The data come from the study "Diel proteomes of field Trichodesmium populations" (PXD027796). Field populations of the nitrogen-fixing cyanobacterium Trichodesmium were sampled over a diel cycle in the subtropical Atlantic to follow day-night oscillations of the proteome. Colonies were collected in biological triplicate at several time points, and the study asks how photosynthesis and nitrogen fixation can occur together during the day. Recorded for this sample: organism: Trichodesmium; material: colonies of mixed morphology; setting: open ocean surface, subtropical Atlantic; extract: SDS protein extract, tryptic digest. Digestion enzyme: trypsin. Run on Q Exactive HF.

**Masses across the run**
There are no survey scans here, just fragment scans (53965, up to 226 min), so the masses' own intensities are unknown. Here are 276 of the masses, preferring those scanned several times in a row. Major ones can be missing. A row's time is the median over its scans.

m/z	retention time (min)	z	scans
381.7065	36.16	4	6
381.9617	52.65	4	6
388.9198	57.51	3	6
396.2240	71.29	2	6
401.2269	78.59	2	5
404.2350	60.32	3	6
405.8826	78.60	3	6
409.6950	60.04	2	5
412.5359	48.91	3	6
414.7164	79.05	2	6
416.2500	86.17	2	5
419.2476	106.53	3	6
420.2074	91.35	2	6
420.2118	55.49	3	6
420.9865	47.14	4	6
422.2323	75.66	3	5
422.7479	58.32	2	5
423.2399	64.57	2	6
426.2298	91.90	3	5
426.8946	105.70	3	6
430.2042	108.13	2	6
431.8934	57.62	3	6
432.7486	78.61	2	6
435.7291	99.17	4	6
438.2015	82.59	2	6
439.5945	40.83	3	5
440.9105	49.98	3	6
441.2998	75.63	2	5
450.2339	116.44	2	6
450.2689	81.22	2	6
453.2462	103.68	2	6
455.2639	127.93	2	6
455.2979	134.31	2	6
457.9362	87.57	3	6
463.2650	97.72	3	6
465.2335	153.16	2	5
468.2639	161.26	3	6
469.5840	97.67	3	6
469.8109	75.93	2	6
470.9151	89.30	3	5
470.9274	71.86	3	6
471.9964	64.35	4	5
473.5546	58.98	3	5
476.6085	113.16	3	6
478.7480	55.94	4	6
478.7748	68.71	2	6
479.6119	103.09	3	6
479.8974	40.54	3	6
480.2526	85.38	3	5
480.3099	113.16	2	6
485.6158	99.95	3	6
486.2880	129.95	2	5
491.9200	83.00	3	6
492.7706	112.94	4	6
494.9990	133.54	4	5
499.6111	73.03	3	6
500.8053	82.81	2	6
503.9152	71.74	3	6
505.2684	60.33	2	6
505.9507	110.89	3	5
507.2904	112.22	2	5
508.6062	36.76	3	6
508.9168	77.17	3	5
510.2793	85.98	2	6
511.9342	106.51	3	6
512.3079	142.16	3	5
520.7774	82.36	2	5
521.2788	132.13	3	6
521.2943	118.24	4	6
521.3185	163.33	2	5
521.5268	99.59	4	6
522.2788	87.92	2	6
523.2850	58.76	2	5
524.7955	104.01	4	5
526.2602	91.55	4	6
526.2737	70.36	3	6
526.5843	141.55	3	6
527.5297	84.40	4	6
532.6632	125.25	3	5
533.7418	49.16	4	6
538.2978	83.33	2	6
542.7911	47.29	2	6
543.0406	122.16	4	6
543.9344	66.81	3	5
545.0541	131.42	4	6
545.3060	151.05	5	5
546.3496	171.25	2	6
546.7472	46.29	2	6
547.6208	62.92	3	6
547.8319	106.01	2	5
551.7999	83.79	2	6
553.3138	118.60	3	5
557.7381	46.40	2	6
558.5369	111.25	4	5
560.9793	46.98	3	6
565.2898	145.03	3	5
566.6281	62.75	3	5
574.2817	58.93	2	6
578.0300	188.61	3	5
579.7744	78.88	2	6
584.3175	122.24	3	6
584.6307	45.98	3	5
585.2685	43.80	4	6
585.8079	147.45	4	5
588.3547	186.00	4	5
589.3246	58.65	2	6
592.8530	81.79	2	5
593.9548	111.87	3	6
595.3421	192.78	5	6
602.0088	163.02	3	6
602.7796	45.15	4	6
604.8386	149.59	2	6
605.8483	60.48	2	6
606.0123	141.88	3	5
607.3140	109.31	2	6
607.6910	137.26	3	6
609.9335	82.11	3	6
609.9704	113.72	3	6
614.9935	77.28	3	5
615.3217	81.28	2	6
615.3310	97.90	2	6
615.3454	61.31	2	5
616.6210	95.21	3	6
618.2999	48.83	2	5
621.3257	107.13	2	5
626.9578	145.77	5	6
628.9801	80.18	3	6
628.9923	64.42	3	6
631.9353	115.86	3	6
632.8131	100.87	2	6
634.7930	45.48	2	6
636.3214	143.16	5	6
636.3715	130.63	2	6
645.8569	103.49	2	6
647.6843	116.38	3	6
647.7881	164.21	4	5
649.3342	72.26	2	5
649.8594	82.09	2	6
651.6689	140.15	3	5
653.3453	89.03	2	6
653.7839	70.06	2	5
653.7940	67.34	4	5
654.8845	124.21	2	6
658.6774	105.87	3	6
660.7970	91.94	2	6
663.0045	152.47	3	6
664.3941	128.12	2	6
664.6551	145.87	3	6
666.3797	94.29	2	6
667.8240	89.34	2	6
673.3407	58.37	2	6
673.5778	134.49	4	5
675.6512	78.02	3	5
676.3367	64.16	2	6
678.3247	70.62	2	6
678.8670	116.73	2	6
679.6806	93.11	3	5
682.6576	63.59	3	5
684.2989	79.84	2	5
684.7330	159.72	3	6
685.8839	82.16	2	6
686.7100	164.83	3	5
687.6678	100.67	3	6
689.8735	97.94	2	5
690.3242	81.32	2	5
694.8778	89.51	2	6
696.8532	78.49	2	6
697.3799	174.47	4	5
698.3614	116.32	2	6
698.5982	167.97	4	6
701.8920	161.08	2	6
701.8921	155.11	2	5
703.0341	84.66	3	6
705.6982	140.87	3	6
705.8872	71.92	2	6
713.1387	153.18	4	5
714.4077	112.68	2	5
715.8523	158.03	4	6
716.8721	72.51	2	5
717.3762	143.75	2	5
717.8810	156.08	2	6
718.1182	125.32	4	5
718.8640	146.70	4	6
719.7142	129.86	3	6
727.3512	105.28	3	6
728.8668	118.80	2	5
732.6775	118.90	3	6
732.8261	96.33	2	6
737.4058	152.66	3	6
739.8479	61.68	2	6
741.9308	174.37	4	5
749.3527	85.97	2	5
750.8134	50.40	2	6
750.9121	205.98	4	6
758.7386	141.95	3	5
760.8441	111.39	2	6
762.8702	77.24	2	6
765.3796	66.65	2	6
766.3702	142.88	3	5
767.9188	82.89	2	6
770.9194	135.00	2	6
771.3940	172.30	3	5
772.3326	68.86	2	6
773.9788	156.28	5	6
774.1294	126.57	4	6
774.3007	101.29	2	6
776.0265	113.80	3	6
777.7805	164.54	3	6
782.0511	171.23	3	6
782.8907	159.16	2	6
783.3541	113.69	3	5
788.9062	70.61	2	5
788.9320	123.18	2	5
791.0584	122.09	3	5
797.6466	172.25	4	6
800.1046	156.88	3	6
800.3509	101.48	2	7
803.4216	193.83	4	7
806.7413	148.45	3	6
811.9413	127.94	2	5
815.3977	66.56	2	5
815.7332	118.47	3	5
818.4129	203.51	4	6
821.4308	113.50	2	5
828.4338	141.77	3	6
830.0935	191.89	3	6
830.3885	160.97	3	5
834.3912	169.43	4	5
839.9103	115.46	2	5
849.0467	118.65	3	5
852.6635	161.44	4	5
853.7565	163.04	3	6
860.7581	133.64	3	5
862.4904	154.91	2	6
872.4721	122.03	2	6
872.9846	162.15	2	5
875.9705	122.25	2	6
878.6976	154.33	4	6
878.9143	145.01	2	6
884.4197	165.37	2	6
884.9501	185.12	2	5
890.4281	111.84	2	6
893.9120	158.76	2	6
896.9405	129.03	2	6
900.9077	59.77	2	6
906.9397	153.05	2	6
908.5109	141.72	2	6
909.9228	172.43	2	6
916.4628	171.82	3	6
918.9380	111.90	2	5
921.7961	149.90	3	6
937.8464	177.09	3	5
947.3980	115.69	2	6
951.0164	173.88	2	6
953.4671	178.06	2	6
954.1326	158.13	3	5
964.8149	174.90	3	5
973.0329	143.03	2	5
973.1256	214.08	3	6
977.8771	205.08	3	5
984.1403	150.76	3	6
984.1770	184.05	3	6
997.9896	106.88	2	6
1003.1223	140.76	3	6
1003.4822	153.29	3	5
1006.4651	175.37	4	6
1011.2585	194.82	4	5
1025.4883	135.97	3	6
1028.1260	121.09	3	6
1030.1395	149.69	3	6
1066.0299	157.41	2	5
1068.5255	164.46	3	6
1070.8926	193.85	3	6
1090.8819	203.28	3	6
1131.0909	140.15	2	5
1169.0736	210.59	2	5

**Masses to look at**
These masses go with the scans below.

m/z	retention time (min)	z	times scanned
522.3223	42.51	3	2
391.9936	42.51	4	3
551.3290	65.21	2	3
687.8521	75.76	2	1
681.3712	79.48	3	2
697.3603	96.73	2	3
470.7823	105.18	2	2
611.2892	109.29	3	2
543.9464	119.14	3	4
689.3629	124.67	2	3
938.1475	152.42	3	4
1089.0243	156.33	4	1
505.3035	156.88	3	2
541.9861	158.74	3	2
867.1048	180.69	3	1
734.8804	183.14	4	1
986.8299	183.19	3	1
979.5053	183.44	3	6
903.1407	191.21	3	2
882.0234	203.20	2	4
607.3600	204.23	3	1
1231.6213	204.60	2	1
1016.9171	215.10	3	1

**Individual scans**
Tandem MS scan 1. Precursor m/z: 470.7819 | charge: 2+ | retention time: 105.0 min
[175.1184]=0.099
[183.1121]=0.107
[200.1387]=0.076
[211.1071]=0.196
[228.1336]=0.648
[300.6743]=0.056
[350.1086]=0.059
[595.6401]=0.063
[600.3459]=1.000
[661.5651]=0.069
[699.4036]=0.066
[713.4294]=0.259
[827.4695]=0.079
Peak assignments:
a2	200.14
b2-NH3	211.11
b2	228.13
y5^2+	300.67
y5	600.35
y6	713.43
y7	827.47
Interpretation: LNLPNTVR(me), probability 25%; alternatively LNLQPLSR, probability 20%
The fragments do not clearly separate these candidates.

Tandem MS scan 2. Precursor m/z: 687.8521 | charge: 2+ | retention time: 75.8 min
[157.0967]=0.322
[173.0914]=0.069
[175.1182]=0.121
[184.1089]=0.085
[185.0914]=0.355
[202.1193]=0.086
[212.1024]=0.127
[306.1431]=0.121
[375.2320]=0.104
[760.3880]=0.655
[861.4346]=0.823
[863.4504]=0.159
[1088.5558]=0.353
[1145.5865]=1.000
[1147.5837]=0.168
Peak assignments:
y1	175.12
a2	202.12
b2-H2O	212.10
y3	375.23
y7	760.39
y8	861.43
y11	1088.56
y12	1145.59
Interpretation: (cam)-ATGGGLTGQAESIR, probability 40%

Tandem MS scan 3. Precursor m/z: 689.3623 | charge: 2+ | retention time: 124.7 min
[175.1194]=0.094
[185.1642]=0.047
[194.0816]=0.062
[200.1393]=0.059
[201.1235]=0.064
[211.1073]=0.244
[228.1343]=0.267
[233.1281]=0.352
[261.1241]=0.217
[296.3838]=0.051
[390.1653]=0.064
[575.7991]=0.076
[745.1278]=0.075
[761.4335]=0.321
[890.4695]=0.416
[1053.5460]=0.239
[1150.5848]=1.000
Peak assignments:
y1	175.12
a2	200.14
b2-NH3	211.11
b2	228.13
int PY-CO	233.13
int PY	261.12
int PYE	390.17
y10^2+	575.80
y7	761.43
y8	890.47
y9	1053.55
y10	1150.58
Interpretation: VQPYEGTIIAMR, probability 90%

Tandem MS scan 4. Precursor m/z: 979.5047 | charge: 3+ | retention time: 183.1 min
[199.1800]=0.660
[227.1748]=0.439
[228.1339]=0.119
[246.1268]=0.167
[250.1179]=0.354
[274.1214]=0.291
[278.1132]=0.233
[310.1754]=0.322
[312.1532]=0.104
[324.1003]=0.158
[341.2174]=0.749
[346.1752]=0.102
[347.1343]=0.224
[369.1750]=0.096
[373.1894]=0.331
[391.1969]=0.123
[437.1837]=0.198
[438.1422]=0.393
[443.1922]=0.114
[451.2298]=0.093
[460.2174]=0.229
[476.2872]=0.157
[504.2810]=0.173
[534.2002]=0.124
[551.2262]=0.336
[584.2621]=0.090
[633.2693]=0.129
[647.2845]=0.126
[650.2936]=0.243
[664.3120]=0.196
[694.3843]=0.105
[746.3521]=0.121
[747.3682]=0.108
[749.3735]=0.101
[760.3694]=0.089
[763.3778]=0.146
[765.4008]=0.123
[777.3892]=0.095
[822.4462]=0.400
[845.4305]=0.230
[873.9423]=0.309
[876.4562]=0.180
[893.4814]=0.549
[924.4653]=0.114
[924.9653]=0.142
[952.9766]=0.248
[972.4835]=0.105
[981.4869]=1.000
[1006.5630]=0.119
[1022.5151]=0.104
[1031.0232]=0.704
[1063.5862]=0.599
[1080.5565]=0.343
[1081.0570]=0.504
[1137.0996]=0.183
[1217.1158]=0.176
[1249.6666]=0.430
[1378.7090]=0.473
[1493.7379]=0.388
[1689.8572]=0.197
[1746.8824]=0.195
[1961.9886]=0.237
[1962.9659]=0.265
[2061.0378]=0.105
Peak assignments:
a2	199.18
b2	227.17
int IN	228.13
int C(cam)L-CO	246.13
int NY-CO	250.12
int C(cam)L	274.12
int NY	278.11
y2	310.18
int PVD	312.15
int YC(cam)	324.10
b3	341.22
int GPVD	369.18
int C(cam)LV	373.19
int INY	391.20
int YC(cam)L	437.18
int NYC(cam)	438.14
a4	476.29
b4	504.28
int INYC(cam)	551.23
b5-NH3	647.28
b5	664.31
y5	694.38
y13^2+	747.37
b6-NH3	760.37
b6	777.39
y7	822.45
y15^2+	845.43
y16^2+	873.94
b7	876.46
y8	893.48
y17^2+	924.47
y17^2+ M+1	924.97
y18^2+	952.98
y19-H2O^2+	972.48
y19^2+	981.49
y9	1006.56
y20-NH3^2+	1022.52
y20^2+	1031.02
y10	1063.59
y21^2+	1080.56
y21^2+ M+1	1081.06
y22^2+	1137.10
y23^2+	1217.12
y11	1249.67
y12	1378.71
y13	1493.74
y15	1689.86
y16	1746.88
y20	2061.04
Interpretation: LINYC(cam)LVVGGTGPVDEWGIAGAREVYK, probability 99%

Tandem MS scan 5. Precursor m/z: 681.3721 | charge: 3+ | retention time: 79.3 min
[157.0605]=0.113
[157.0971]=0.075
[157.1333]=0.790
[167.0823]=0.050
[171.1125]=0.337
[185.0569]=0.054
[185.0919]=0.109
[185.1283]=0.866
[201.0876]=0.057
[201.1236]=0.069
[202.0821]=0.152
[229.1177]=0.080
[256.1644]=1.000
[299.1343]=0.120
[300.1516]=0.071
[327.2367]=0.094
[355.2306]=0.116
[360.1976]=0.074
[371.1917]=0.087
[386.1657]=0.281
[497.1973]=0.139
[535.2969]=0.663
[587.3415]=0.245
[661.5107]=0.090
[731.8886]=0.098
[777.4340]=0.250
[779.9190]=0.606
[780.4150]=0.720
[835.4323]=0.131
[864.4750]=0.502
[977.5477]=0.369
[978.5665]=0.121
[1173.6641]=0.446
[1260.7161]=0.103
Peak assignments:
int PS-CO	157.10
a2	157.13
int PS-H2O	167.08
int AV	171.11
int PS	185.09
b2	185.13
int LS	201.12
int SN	202.08
int VE	229.12
b3	256.16
int PSN	299.13
int AVE	300.15
a4	327.24
b4	355.23
int PSNS	386.17
y5	535.30
y12^2+	587.34
y8	777.43
y16^2+	779.92
y16^2+ M+1	780.42
y17-H2O^2+	835.43
y9	864.48
y10	977.55
y12	1173.66
y13	1260.72
Interpretation: AIAVEPSNSPVLSGGKPGPHK, probability 99%

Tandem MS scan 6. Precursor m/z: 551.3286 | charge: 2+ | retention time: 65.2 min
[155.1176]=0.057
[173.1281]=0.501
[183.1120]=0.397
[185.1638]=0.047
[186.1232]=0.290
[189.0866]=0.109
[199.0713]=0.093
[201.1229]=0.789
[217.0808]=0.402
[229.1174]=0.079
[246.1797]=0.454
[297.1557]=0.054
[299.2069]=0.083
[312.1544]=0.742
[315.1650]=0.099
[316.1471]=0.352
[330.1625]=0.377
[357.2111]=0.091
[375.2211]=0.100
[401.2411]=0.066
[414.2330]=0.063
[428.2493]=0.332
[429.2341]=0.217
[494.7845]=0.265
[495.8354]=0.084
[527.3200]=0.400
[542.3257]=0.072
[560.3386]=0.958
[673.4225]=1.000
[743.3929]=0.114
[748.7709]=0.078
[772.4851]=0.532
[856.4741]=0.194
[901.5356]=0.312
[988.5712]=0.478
Peak assignments:
a2	173.13
b2-H2O	183.11
int GK	186.12
int SE-CO	189.09
int SE-H2O	199.07
b2	201.12
int SE	217.08
int EV	229.12
y2	246.18
int GKE-H2O	297.16
int LGK	299.21
b3-H2O	312.15
int GKE	315.17
int SEV	316.15
b3	330.16
y3-H2O	357.21
y3	375.22
a4	401.24
int GKEV	414.23
int LGKE	428.25
b4	429.23
y9^2+	494.78
b5	542.33
y5	560.34
y6	673.42
y7	772.49
b8	856.47
y8	901.54
y9	988.57
Interpretation: LSEVLGKEVK, probability 99%

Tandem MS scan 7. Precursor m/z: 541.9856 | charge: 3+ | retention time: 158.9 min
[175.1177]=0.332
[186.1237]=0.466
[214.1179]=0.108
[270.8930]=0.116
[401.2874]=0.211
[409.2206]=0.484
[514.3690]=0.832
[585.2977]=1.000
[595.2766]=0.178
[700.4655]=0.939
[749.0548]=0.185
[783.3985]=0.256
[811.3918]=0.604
Peak assignments:
y1	175.12
y3	401.29
y4	514.37
b5	585.30
y6	700.47
a7	783.40
b7	811.39
Interpretation: ALREDPELSVILLR, probability 90%

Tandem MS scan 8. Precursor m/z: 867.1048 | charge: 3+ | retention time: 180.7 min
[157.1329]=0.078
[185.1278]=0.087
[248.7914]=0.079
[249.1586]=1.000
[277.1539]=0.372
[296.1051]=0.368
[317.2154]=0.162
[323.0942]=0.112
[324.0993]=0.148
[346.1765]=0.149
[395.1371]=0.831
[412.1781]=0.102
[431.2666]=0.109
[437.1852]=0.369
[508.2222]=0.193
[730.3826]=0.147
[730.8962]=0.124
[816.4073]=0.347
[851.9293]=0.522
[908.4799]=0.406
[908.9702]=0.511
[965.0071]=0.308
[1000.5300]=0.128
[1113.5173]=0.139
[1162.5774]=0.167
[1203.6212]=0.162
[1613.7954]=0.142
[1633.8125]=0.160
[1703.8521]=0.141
Peak assignments:
int AL-CO	157.13
int AL	185.13
a2	249.16
b2	277.15
int C(cam)Y-CO	296.11
y3	317.22
int C(cam)Y	324.10
int C(cam)YA	395.14
y4	431.27
b3	437.19
int IC(cam)YA	508.22
y13^2+	730.38
y15^2+	816.41
y16^2+	851.93
y17^2+	908.48
y18^2+	965.01
y19^2+	1000.53
y15-H2O	1613.80
Interpretation: YIC(cam)YALLAGDASVLNDRC(cam)LNGLK, probability 90%

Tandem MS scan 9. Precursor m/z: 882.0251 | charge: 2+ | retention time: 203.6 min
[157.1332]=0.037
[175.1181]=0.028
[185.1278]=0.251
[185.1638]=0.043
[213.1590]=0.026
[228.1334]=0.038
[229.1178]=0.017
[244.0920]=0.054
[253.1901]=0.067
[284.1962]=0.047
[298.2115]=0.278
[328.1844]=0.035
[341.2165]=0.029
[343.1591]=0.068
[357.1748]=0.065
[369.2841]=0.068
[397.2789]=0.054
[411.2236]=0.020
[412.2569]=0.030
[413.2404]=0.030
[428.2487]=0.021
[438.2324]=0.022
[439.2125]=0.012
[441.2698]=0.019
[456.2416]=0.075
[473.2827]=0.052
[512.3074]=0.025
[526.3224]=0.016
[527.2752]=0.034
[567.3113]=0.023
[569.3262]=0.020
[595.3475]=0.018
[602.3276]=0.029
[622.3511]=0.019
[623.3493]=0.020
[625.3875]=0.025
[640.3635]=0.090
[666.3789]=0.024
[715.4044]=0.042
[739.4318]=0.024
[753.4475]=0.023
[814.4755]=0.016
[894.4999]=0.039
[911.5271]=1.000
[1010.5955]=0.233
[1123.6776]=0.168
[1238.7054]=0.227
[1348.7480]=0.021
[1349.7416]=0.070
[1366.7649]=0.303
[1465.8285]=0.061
Peak assignments:
a2	157.13
y1	175.12
b2	185.13
int LV-CO	185.16
int LV	213.16
int VQ	228.13
int DL	229.12
int QD	244.09
int ALV	284.20
b3	298.21
int DLV	328.18
int LVQ	341.22
int VQD	343.16
int QDL	357.17
a4	369.28
b4	397.28
int ALVQ	412.26
int LVQD	456.24
y4	473.28
int PVLEQ	567.31
y5	602.33
b6-H2O	622.35
b6	640.36
int PVLEQV	666.38
y6	715.40
b7	753.45
y7	814.48
y8-NH3	894.50
y8	911.53
y9	1010.60
y10	1123.68
y11	1238.71
y12-H2O	1348.75
y12-NH3	1349.74
y12	1366.76
y13	1465.83
Interpretation: IALVQDLVPVLEQVAR, probability 99%

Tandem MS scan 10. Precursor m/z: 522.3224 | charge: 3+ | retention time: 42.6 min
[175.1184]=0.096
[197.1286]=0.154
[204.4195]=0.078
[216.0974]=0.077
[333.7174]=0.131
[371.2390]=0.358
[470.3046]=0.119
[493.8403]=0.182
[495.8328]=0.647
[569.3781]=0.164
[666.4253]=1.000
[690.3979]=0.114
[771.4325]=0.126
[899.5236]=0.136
Peak assignments:
y1	175.12
int PV	197.13
y6^2+	333.72
y3	371.24
y4	470.30
y5	569.38
y6	666.43
b7	771.43
b8	899.52
Interpretation: KASKELNKPVVPVR, probability 90%

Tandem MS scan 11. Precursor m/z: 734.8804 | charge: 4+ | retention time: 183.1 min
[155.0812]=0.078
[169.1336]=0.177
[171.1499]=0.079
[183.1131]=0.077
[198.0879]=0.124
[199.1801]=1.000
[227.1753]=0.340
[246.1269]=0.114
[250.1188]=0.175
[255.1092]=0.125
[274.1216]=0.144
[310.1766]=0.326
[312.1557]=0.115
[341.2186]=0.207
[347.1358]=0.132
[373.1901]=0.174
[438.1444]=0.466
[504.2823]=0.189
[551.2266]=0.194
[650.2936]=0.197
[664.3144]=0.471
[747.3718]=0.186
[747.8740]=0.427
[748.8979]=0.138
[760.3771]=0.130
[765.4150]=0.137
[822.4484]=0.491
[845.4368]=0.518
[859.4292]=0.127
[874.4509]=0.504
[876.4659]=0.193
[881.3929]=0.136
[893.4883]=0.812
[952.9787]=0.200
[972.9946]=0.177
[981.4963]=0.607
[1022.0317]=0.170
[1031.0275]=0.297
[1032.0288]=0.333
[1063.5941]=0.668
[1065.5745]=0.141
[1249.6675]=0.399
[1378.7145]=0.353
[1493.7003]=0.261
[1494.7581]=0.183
Same neutral mass as scan 4, at another charge and at about the same time. Shared peaks include scan 4's y10, y11, y12, y13^2+, y15^2+, y18^2+, y19^2+ and y20^2+.
Peak assignments:
int GP	155.08
a2	199.18
b2	227.18
int C(cam)L-CO	246.13
int C(cam)L	274.12
y2	310.18
int PVD	312.16
b3	341.22
int C(cam)LV	373.19
int NYC(cam)	438.14
b4	504.28
int INYC(cam)	551.23
b5	664.31
y13^2+	747.37
b6-NH3	760.38
y7	822.45
y15^2+	845.44
b7-NH3	859.43
b7	876.47
y8	893.49
y18^2+	952.98
y19^2+	981.50
y20-H2O^2+	1022.03
y20^2+	1031.03
y10	1063.59
y11	1249.67
y12	1378.71
Interpretation: LINYC(cam)LVVGGTGPVDEWGIAGAREVYK, probability 99%

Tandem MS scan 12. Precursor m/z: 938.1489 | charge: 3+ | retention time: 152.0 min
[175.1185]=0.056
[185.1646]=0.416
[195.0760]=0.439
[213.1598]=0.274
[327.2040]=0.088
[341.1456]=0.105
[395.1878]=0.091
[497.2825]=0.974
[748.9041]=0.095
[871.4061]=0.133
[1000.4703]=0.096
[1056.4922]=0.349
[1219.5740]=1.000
Peak assignments:
y1	175.12
a2	185.16
b2	213.16
b3	327.20
int NPE	341.15
y5	497.28
y8	871.41
y10	1056.49
y11	1219.57
Interpretation: VINPENLSESKVALVYGQMNEPPGAR, probability 90%

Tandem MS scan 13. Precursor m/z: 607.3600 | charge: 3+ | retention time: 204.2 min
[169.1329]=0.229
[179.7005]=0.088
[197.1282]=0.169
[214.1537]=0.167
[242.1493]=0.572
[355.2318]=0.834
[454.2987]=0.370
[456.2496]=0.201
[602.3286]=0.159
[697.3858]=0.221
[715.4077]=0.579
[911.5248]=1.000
Peak assignments:
int VP-CO	169.13
int VP	197.13
a2	214.15
b2	242.15
b3	355.23
b4	454.30
y4-NH3	456.25
y5	602.33
b6	697.39
y6	715.41
y8	911.52
Interpretation: (cam)-IALVQDLVPVLEQVAR, probability 40%

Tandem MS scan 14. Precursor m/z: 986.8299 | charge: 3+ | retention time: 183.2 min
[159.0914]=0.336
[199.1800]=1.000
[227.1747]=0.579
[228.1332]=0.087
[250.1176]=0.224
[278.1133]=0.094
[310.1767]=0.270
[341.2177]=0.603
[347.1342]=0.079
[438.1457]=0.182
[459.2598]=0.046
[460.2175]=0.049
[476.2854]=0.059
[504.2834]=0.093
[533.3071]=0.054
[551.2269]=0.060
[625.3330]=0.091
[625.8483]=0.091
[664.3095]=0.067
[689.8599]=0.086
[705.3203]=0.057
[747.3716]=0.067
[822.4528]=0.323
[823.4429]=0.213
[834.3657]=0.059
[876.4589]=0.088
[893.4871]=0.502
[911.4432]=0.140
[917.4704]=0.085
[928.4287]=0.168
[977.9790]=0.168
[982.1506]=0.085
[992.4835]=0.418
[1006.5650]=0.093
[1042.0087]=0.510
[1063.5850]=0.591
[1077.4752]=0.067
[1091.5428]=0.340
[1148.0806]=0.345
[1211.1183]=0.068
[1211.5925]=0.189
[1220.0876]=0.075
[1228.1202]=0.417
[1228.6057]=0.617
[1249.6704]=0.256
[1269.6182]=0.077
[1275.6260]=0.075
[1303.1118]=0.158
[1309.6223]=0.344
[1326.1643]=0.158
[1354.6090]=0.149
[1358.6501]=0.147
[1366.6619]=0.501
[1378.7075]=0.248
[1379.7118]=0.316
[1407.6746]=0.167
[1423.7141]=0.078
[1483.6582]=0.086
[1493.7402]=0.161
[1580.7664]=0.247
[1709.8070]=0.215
Peak assignments: no assignments
Interpretation: unassigned

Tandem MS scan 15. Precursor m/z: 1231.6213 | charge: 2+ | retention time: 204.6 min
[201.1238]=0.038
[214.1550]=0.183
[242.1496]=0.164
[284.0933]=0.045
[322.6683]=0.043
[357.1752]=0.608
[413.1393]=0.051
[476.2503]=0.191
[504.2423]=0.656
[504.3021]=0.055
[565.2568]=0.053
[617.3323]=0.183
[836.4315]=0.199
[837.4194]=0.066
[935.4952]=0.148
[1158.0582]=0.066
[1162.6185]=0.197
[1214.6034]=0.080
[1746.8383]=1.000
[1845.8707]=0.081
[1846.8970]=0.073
Peak assignments:
a2	214.16
b2	242.15
b3	357.18
a4	476.25
b4	504.24
b5	617.33
y7	836.43
y8	935.50
y10	1162.62
y15	1746.84
Interpretation: (cam)-ALDFIVPGEWDNLVGFENTIR, probability 40%

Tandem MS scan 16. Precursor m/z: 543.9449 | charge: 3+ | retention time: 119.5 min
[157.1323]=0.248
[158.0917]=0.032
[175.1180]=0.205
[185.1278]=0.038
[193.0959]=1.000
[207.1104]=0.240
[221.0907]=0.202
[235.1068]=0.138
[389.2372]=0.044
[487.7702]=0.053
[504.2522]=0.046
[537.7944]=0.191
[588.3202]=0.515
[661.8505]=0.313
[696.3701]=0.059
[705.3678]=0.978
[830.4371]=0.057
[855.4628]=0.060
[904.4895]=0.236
Peak assignments:
y1-NH3	158.09
y1	175.12
a2	193.10
int SF-CO	207.11
b2	221.09
int SF	235.11
y9^2+	537.79
y10^2+	588.32
y11^2+	661.85
y12^2+	705.37
y7-NH3	855.46
Interpretation: GYSFTTTAEREIVR, probability 90%

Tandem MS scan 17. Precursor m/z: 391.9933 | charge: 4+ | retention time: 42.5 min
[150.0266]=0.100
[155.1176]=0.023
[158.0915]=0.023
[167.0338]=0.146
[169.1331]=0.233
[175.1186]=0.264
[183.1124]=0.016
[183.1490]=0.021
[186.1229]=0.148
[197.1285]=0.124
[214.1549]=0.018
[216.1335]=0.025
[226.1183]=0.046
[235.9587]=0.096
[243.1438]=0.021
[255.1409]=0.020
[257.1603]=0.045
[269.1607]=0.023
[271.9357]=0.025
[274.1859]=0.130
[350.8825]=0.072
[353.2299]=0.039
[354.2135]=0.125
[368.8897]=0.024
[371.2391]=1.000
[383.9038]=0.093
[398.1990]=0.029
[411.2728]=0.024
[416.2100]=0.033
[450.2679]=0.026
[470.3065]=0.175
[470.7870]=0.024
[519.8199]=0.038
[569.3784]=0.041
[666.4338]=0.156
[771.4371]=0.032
The same neutral mass as scan 10, in a different charge state and at about the same time. The peaks in common include scan 10's b7, y1, y3, y4, y5 and y6.
Peak assignments:
y1-NH3	158.09
int PV-CO	169.13
y1	175.12
b2-NH3	183.11
y3^2+	186.12
int PV	197.13
int SK	216.13
int NK	243.14
y2-NH3	257.16
b3-H2O	269.16
y2	274.19
y3-H2O	353.23
y3-NH3	354.21
y3	371.24
int ASKE	416.21
b8^2+	450.27
y4	470.31
y5	569.38
y6	666.43
b7	771.44
Interpretation: KASKELNKPVVPVR, probability 99%

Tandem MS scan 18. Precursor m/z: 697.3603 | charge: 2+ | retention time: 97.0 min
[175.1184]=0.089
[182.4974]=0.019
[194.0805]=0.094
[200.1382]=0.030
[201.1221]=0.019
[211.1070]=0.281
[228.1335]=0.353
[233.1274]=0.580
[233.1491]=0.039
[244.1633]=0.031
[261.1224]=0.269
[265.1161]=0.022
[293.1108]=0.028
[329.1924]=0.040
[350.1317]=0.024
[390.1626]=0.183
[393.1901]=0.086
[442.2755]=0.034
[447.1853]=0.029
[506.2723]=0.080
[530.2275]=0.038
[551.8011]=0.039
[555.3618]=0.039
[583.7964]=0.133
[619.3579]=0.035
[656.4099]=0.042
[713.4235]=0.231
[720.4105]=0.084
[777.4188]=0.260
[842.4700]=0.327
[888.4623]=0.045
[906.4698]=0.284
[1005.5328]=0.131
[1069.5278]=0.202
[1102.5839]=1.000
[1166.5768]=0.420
Compared with scan 3, this peptide measures about 16.00 Da heavier. The peaks in common include that scan's b2 and y1. Moved by the same mass, divided by the ion's charge: that scan's y7 to 777.42, y8 to 906.47, y9 to 1069.53, y10 to 1166.58, y10^2+ to 583.80.
Peak assignments:
y1	175.12
a2	200.14
b2-NH3	211.11
b2	228.13
int PY-CO	233.13
int PY	261.12
int YE-CO	265.12
int YE	293.11
y3-CH4SO	329.19
int YEG	350.13
int PYE	390.16
y3	393.19
y4-CH4SO	442.28
int PYEG	447.19
y4	506.27
y5-CH4SO	555.36
y10^2+	583.80
y5	619.36
y6-CH4SO	656.41
y7-CH4SO	713.42
y6	720.41
y7	777.42
y8-CH4SO	842.47
y8	906.47
y9-CH4SO	1005.53
y9	1069.53
y10-CH4SO	1102.58
y10	1166.58
Interpretation: VQPYEGTIIAM(ox)R, probability 99%

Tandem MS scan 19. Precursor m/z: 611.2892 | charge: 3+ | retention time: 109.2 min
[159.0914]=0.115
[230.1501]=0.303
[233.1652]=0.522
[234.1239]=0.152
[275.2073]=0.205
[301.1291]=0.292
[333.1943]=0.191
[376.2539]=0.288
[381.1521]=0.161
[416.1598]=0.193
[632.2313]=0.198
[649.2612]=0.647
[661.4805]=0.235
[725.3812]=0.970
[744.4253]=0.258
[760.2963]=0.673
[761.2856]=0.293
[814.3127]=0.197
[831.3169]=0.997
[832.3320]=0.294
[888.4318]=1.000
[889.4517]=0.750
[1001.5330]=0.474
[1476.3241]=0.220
Peak assignments:
int TK	230.15
y2	275.21
b2	301.13
y3	376.25
b3	416.16
b5	632.23
y6	725.38
b6	760.30
b7-NH3	814.31
b7	831.32
y7	888.43
y8	1001.53
Interpretation: HYDTDQALYDSFTKK, probability 99%

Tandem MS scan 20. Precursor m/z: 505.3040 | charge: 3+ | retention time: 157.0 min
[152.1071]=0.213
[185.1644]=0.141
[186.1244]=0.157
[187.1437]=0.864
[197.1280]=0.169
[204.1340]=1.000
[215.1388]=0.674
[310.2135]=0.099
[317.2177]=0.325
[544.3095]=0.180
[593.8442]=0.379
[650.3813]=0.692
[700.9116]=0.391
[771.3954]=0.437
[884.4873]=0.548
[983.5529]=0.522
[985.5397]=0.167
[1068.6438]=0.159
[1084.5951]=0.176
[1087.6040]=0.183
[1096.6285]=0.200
Peak assignments:
y2-H2O	186.12
a2	187.14
b2-H2O	197.13
y2	204.13
b2	215.14
b3-H2O	310.21
y3	317.22
y10^2+	544.31
y11^2+	593.84
y12^2+	650.38
y13^2+	700.91
y10	1087.60
Interpretation: LTLVGERLSEVLGK, probability 90%

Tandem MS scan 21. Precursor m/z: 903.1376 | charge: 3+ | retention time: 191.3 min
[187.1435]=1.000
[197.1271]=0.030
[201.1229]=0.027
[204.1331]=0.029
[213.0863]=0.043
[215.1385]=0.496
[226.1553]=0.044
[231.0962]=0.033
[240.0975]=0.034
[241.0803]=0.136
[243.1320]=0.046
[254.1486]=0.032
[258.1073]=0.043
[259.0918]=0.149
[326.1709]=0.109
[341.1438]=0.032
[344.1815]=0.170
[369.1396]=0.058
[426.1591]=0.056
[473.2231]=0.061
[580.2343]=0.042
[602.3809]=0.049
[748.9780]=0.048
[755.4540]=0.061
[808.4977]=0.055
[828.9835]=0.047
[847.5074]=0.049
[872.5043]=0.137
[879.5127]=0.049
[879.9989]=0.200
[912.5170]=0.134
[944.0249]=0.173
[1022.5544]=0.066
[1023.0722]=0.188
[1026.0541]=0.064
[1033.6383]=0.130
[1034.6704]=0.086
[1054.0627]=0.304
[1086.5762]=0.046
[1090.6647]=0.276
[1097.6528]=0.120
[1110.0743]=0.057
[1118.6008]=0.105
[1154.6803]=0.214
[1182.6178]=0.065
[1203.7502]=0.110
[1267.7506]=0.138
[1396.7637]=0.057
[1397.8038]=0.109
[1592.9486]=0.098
Peak assignments:
a2	187.14
b2-H2O	197.13
int Q(deam)T-H2O	213.09
b2	215.14
int PK	226.16
int Q(deam)T	231.10
int EQ-H2O	240.10
int EE-H2O	241.08
int LE	243.13
int EQ	258.11
int EE	259.09
b3-H2O	326.17
b3	344.18
b4	473.22
y14^2+	755.45
y15^2+	828.98
y16-CH4SO^2+	847.51
y8	872.50
y16^2+	879.51
y17^2+	944.02
y19^2+	1054.06
y10	1097.65
y11	1154.68
y21^2+	1182.62
y12-CH4SO	1203.75
y12	1267.75
y15-CH4SO	1592.95
Interpretation: TLEEQGYQ(deam)TFLEIGPKPILLGM(ox)GR, probability 95%

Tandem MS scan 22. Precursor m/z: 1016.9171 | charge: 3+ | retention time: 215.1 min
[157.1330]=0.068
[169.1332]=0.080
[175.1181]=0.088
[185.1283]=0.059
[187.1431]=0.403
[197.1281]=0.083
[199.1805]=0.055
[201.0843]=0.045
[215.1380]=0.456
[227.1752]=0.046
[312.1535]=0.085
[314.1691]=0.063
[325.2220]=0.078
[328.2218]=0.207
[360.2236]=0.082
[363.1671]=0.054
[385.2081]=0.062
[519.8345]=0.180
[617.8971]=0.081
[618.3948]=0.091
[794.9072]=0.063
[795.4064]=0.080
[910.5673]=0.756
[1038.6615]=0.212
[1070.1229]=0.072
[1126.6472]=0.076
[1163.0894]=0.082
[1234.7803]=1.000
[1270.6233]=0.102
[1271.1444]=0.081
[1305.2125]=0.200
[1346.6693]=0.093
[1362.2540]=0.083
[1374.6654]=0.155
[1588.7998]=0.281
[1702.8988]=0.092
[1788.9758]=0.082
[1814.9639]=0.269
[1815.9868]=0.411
Peak assignments:
int AL-CO	157.13
y1	175.12
int AL	185.13
a2	187.14
b2-H2O	197.13
int II-CO	199.18
int EA	201.08
b2	215.14
int II	227.18
int EAL	314.17
int PVK	325.22
b3	328.22
y9^2+	519.83
y11^2+	617.90
y11^2+ M+1	618.39
y8	910.57
y9	1038.66
y11	1234.78
b12	1346.67
b14	1588.80
b16	1814.96
Interpretation: TIILDELNPTVDLELLPVKPIVEALLR with a sodium ion in place of a proton (+21.982 Da); the site is not settled, probability 40%

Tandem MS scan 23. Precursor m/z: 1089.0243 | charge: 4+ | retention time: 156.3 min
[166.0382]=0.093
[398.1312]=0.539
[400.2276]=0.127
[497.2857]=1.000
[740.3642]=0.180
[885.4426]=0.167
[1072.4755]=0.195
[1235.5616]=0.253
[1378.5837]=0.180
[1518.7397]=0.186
Peak assignments:
b4-H2O	398.13
y4	400.23
y5	497.29
y7	740.36
y10	1072.48
y11	1235.56
y14	1518.74
Interpretation: EGNDLYNEMIESKVINPEN(deam)LSESKVALVYGQM(ox)NEPPGAR as its M+1 isotope, probability 15%; alternatively EGNDLYN(deam)EMIESKVINPENLSESKVALVYGQM(ox)NEPPGAR as its M+1 isotope, probability 15%; alternatively EGNDLYNEMIESKVIN(deam)PENLSESKVALVYGQM(ox)NEPPGAR as its M+1 isotope, probability 15%; alternatively EGNDLYNEMIESKVINPENLSESKVALVYGQM(ox)NEPPGAR as its M+2 isotope, probability 10%
Either deamidation, or the instrument picked a heavier isotope.

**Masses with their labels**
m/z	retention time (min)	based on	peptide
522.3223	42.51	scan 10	KASKELNKPVVPVR
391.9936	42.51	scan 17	KASKELNKPVVPVR
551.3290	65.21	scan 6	LSEVLGKEVK
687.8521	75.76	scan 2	(cam)-ATGGGLTGQAESIR (only a guess)
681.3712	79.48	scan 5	AIAVEPSNSPVLSGGKPGPHK
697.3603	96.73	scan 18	VQPYEGTIIAM(ox)R
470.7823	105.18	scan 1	LNLPNTVR(me) (only a guess)
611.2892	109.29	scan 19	HYDTDQALYDSFTKK
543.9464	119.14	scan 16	GYSFTTTAEREIVR
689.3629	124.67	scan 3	VQPYEGTIIAMR
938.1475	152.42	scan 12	VINPENLSESKVALVYGQMNEPPGAR
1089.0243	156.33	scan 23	EGNDLYNEMIESKVINPEN(deam)LSESKVALVYGQM(ox)NEPPGAR as its M+1 isotope (only a guess)
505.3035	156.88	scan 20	LTLVGERLSEVLGK
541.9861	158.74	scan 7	ALREDPELSVILLR
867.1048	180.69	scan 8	YIC(cam)YALLAGDASVLNDRC(cam)LNGLK
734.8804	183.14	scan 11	LINYC(cam)LVVGGTGPVDEWGIAGAREVYK
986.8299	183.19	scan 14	unassigned
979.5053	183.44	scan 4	LINYC(cam)LVVGGTGPVDEWGIAGAREVYK
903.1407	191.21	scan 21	TLEEQGYQ(deam)TFLEIGPKPILLGM(ox)GR
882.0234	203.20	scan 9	IALVQDLVPVLEQVAR
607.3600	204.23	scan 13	(cam)-IALVQDLVPVLEQVAR (only a guess)
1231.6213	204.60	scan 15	(cam)-ALDFIVPGEWDNLVGFENTIR (only a guess)
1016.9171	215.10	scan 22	TIILDELNPTVDLELLPVKPIVEALLR + a sodium ion in place of a proton (+21.982 Da) (site open) (only a guess)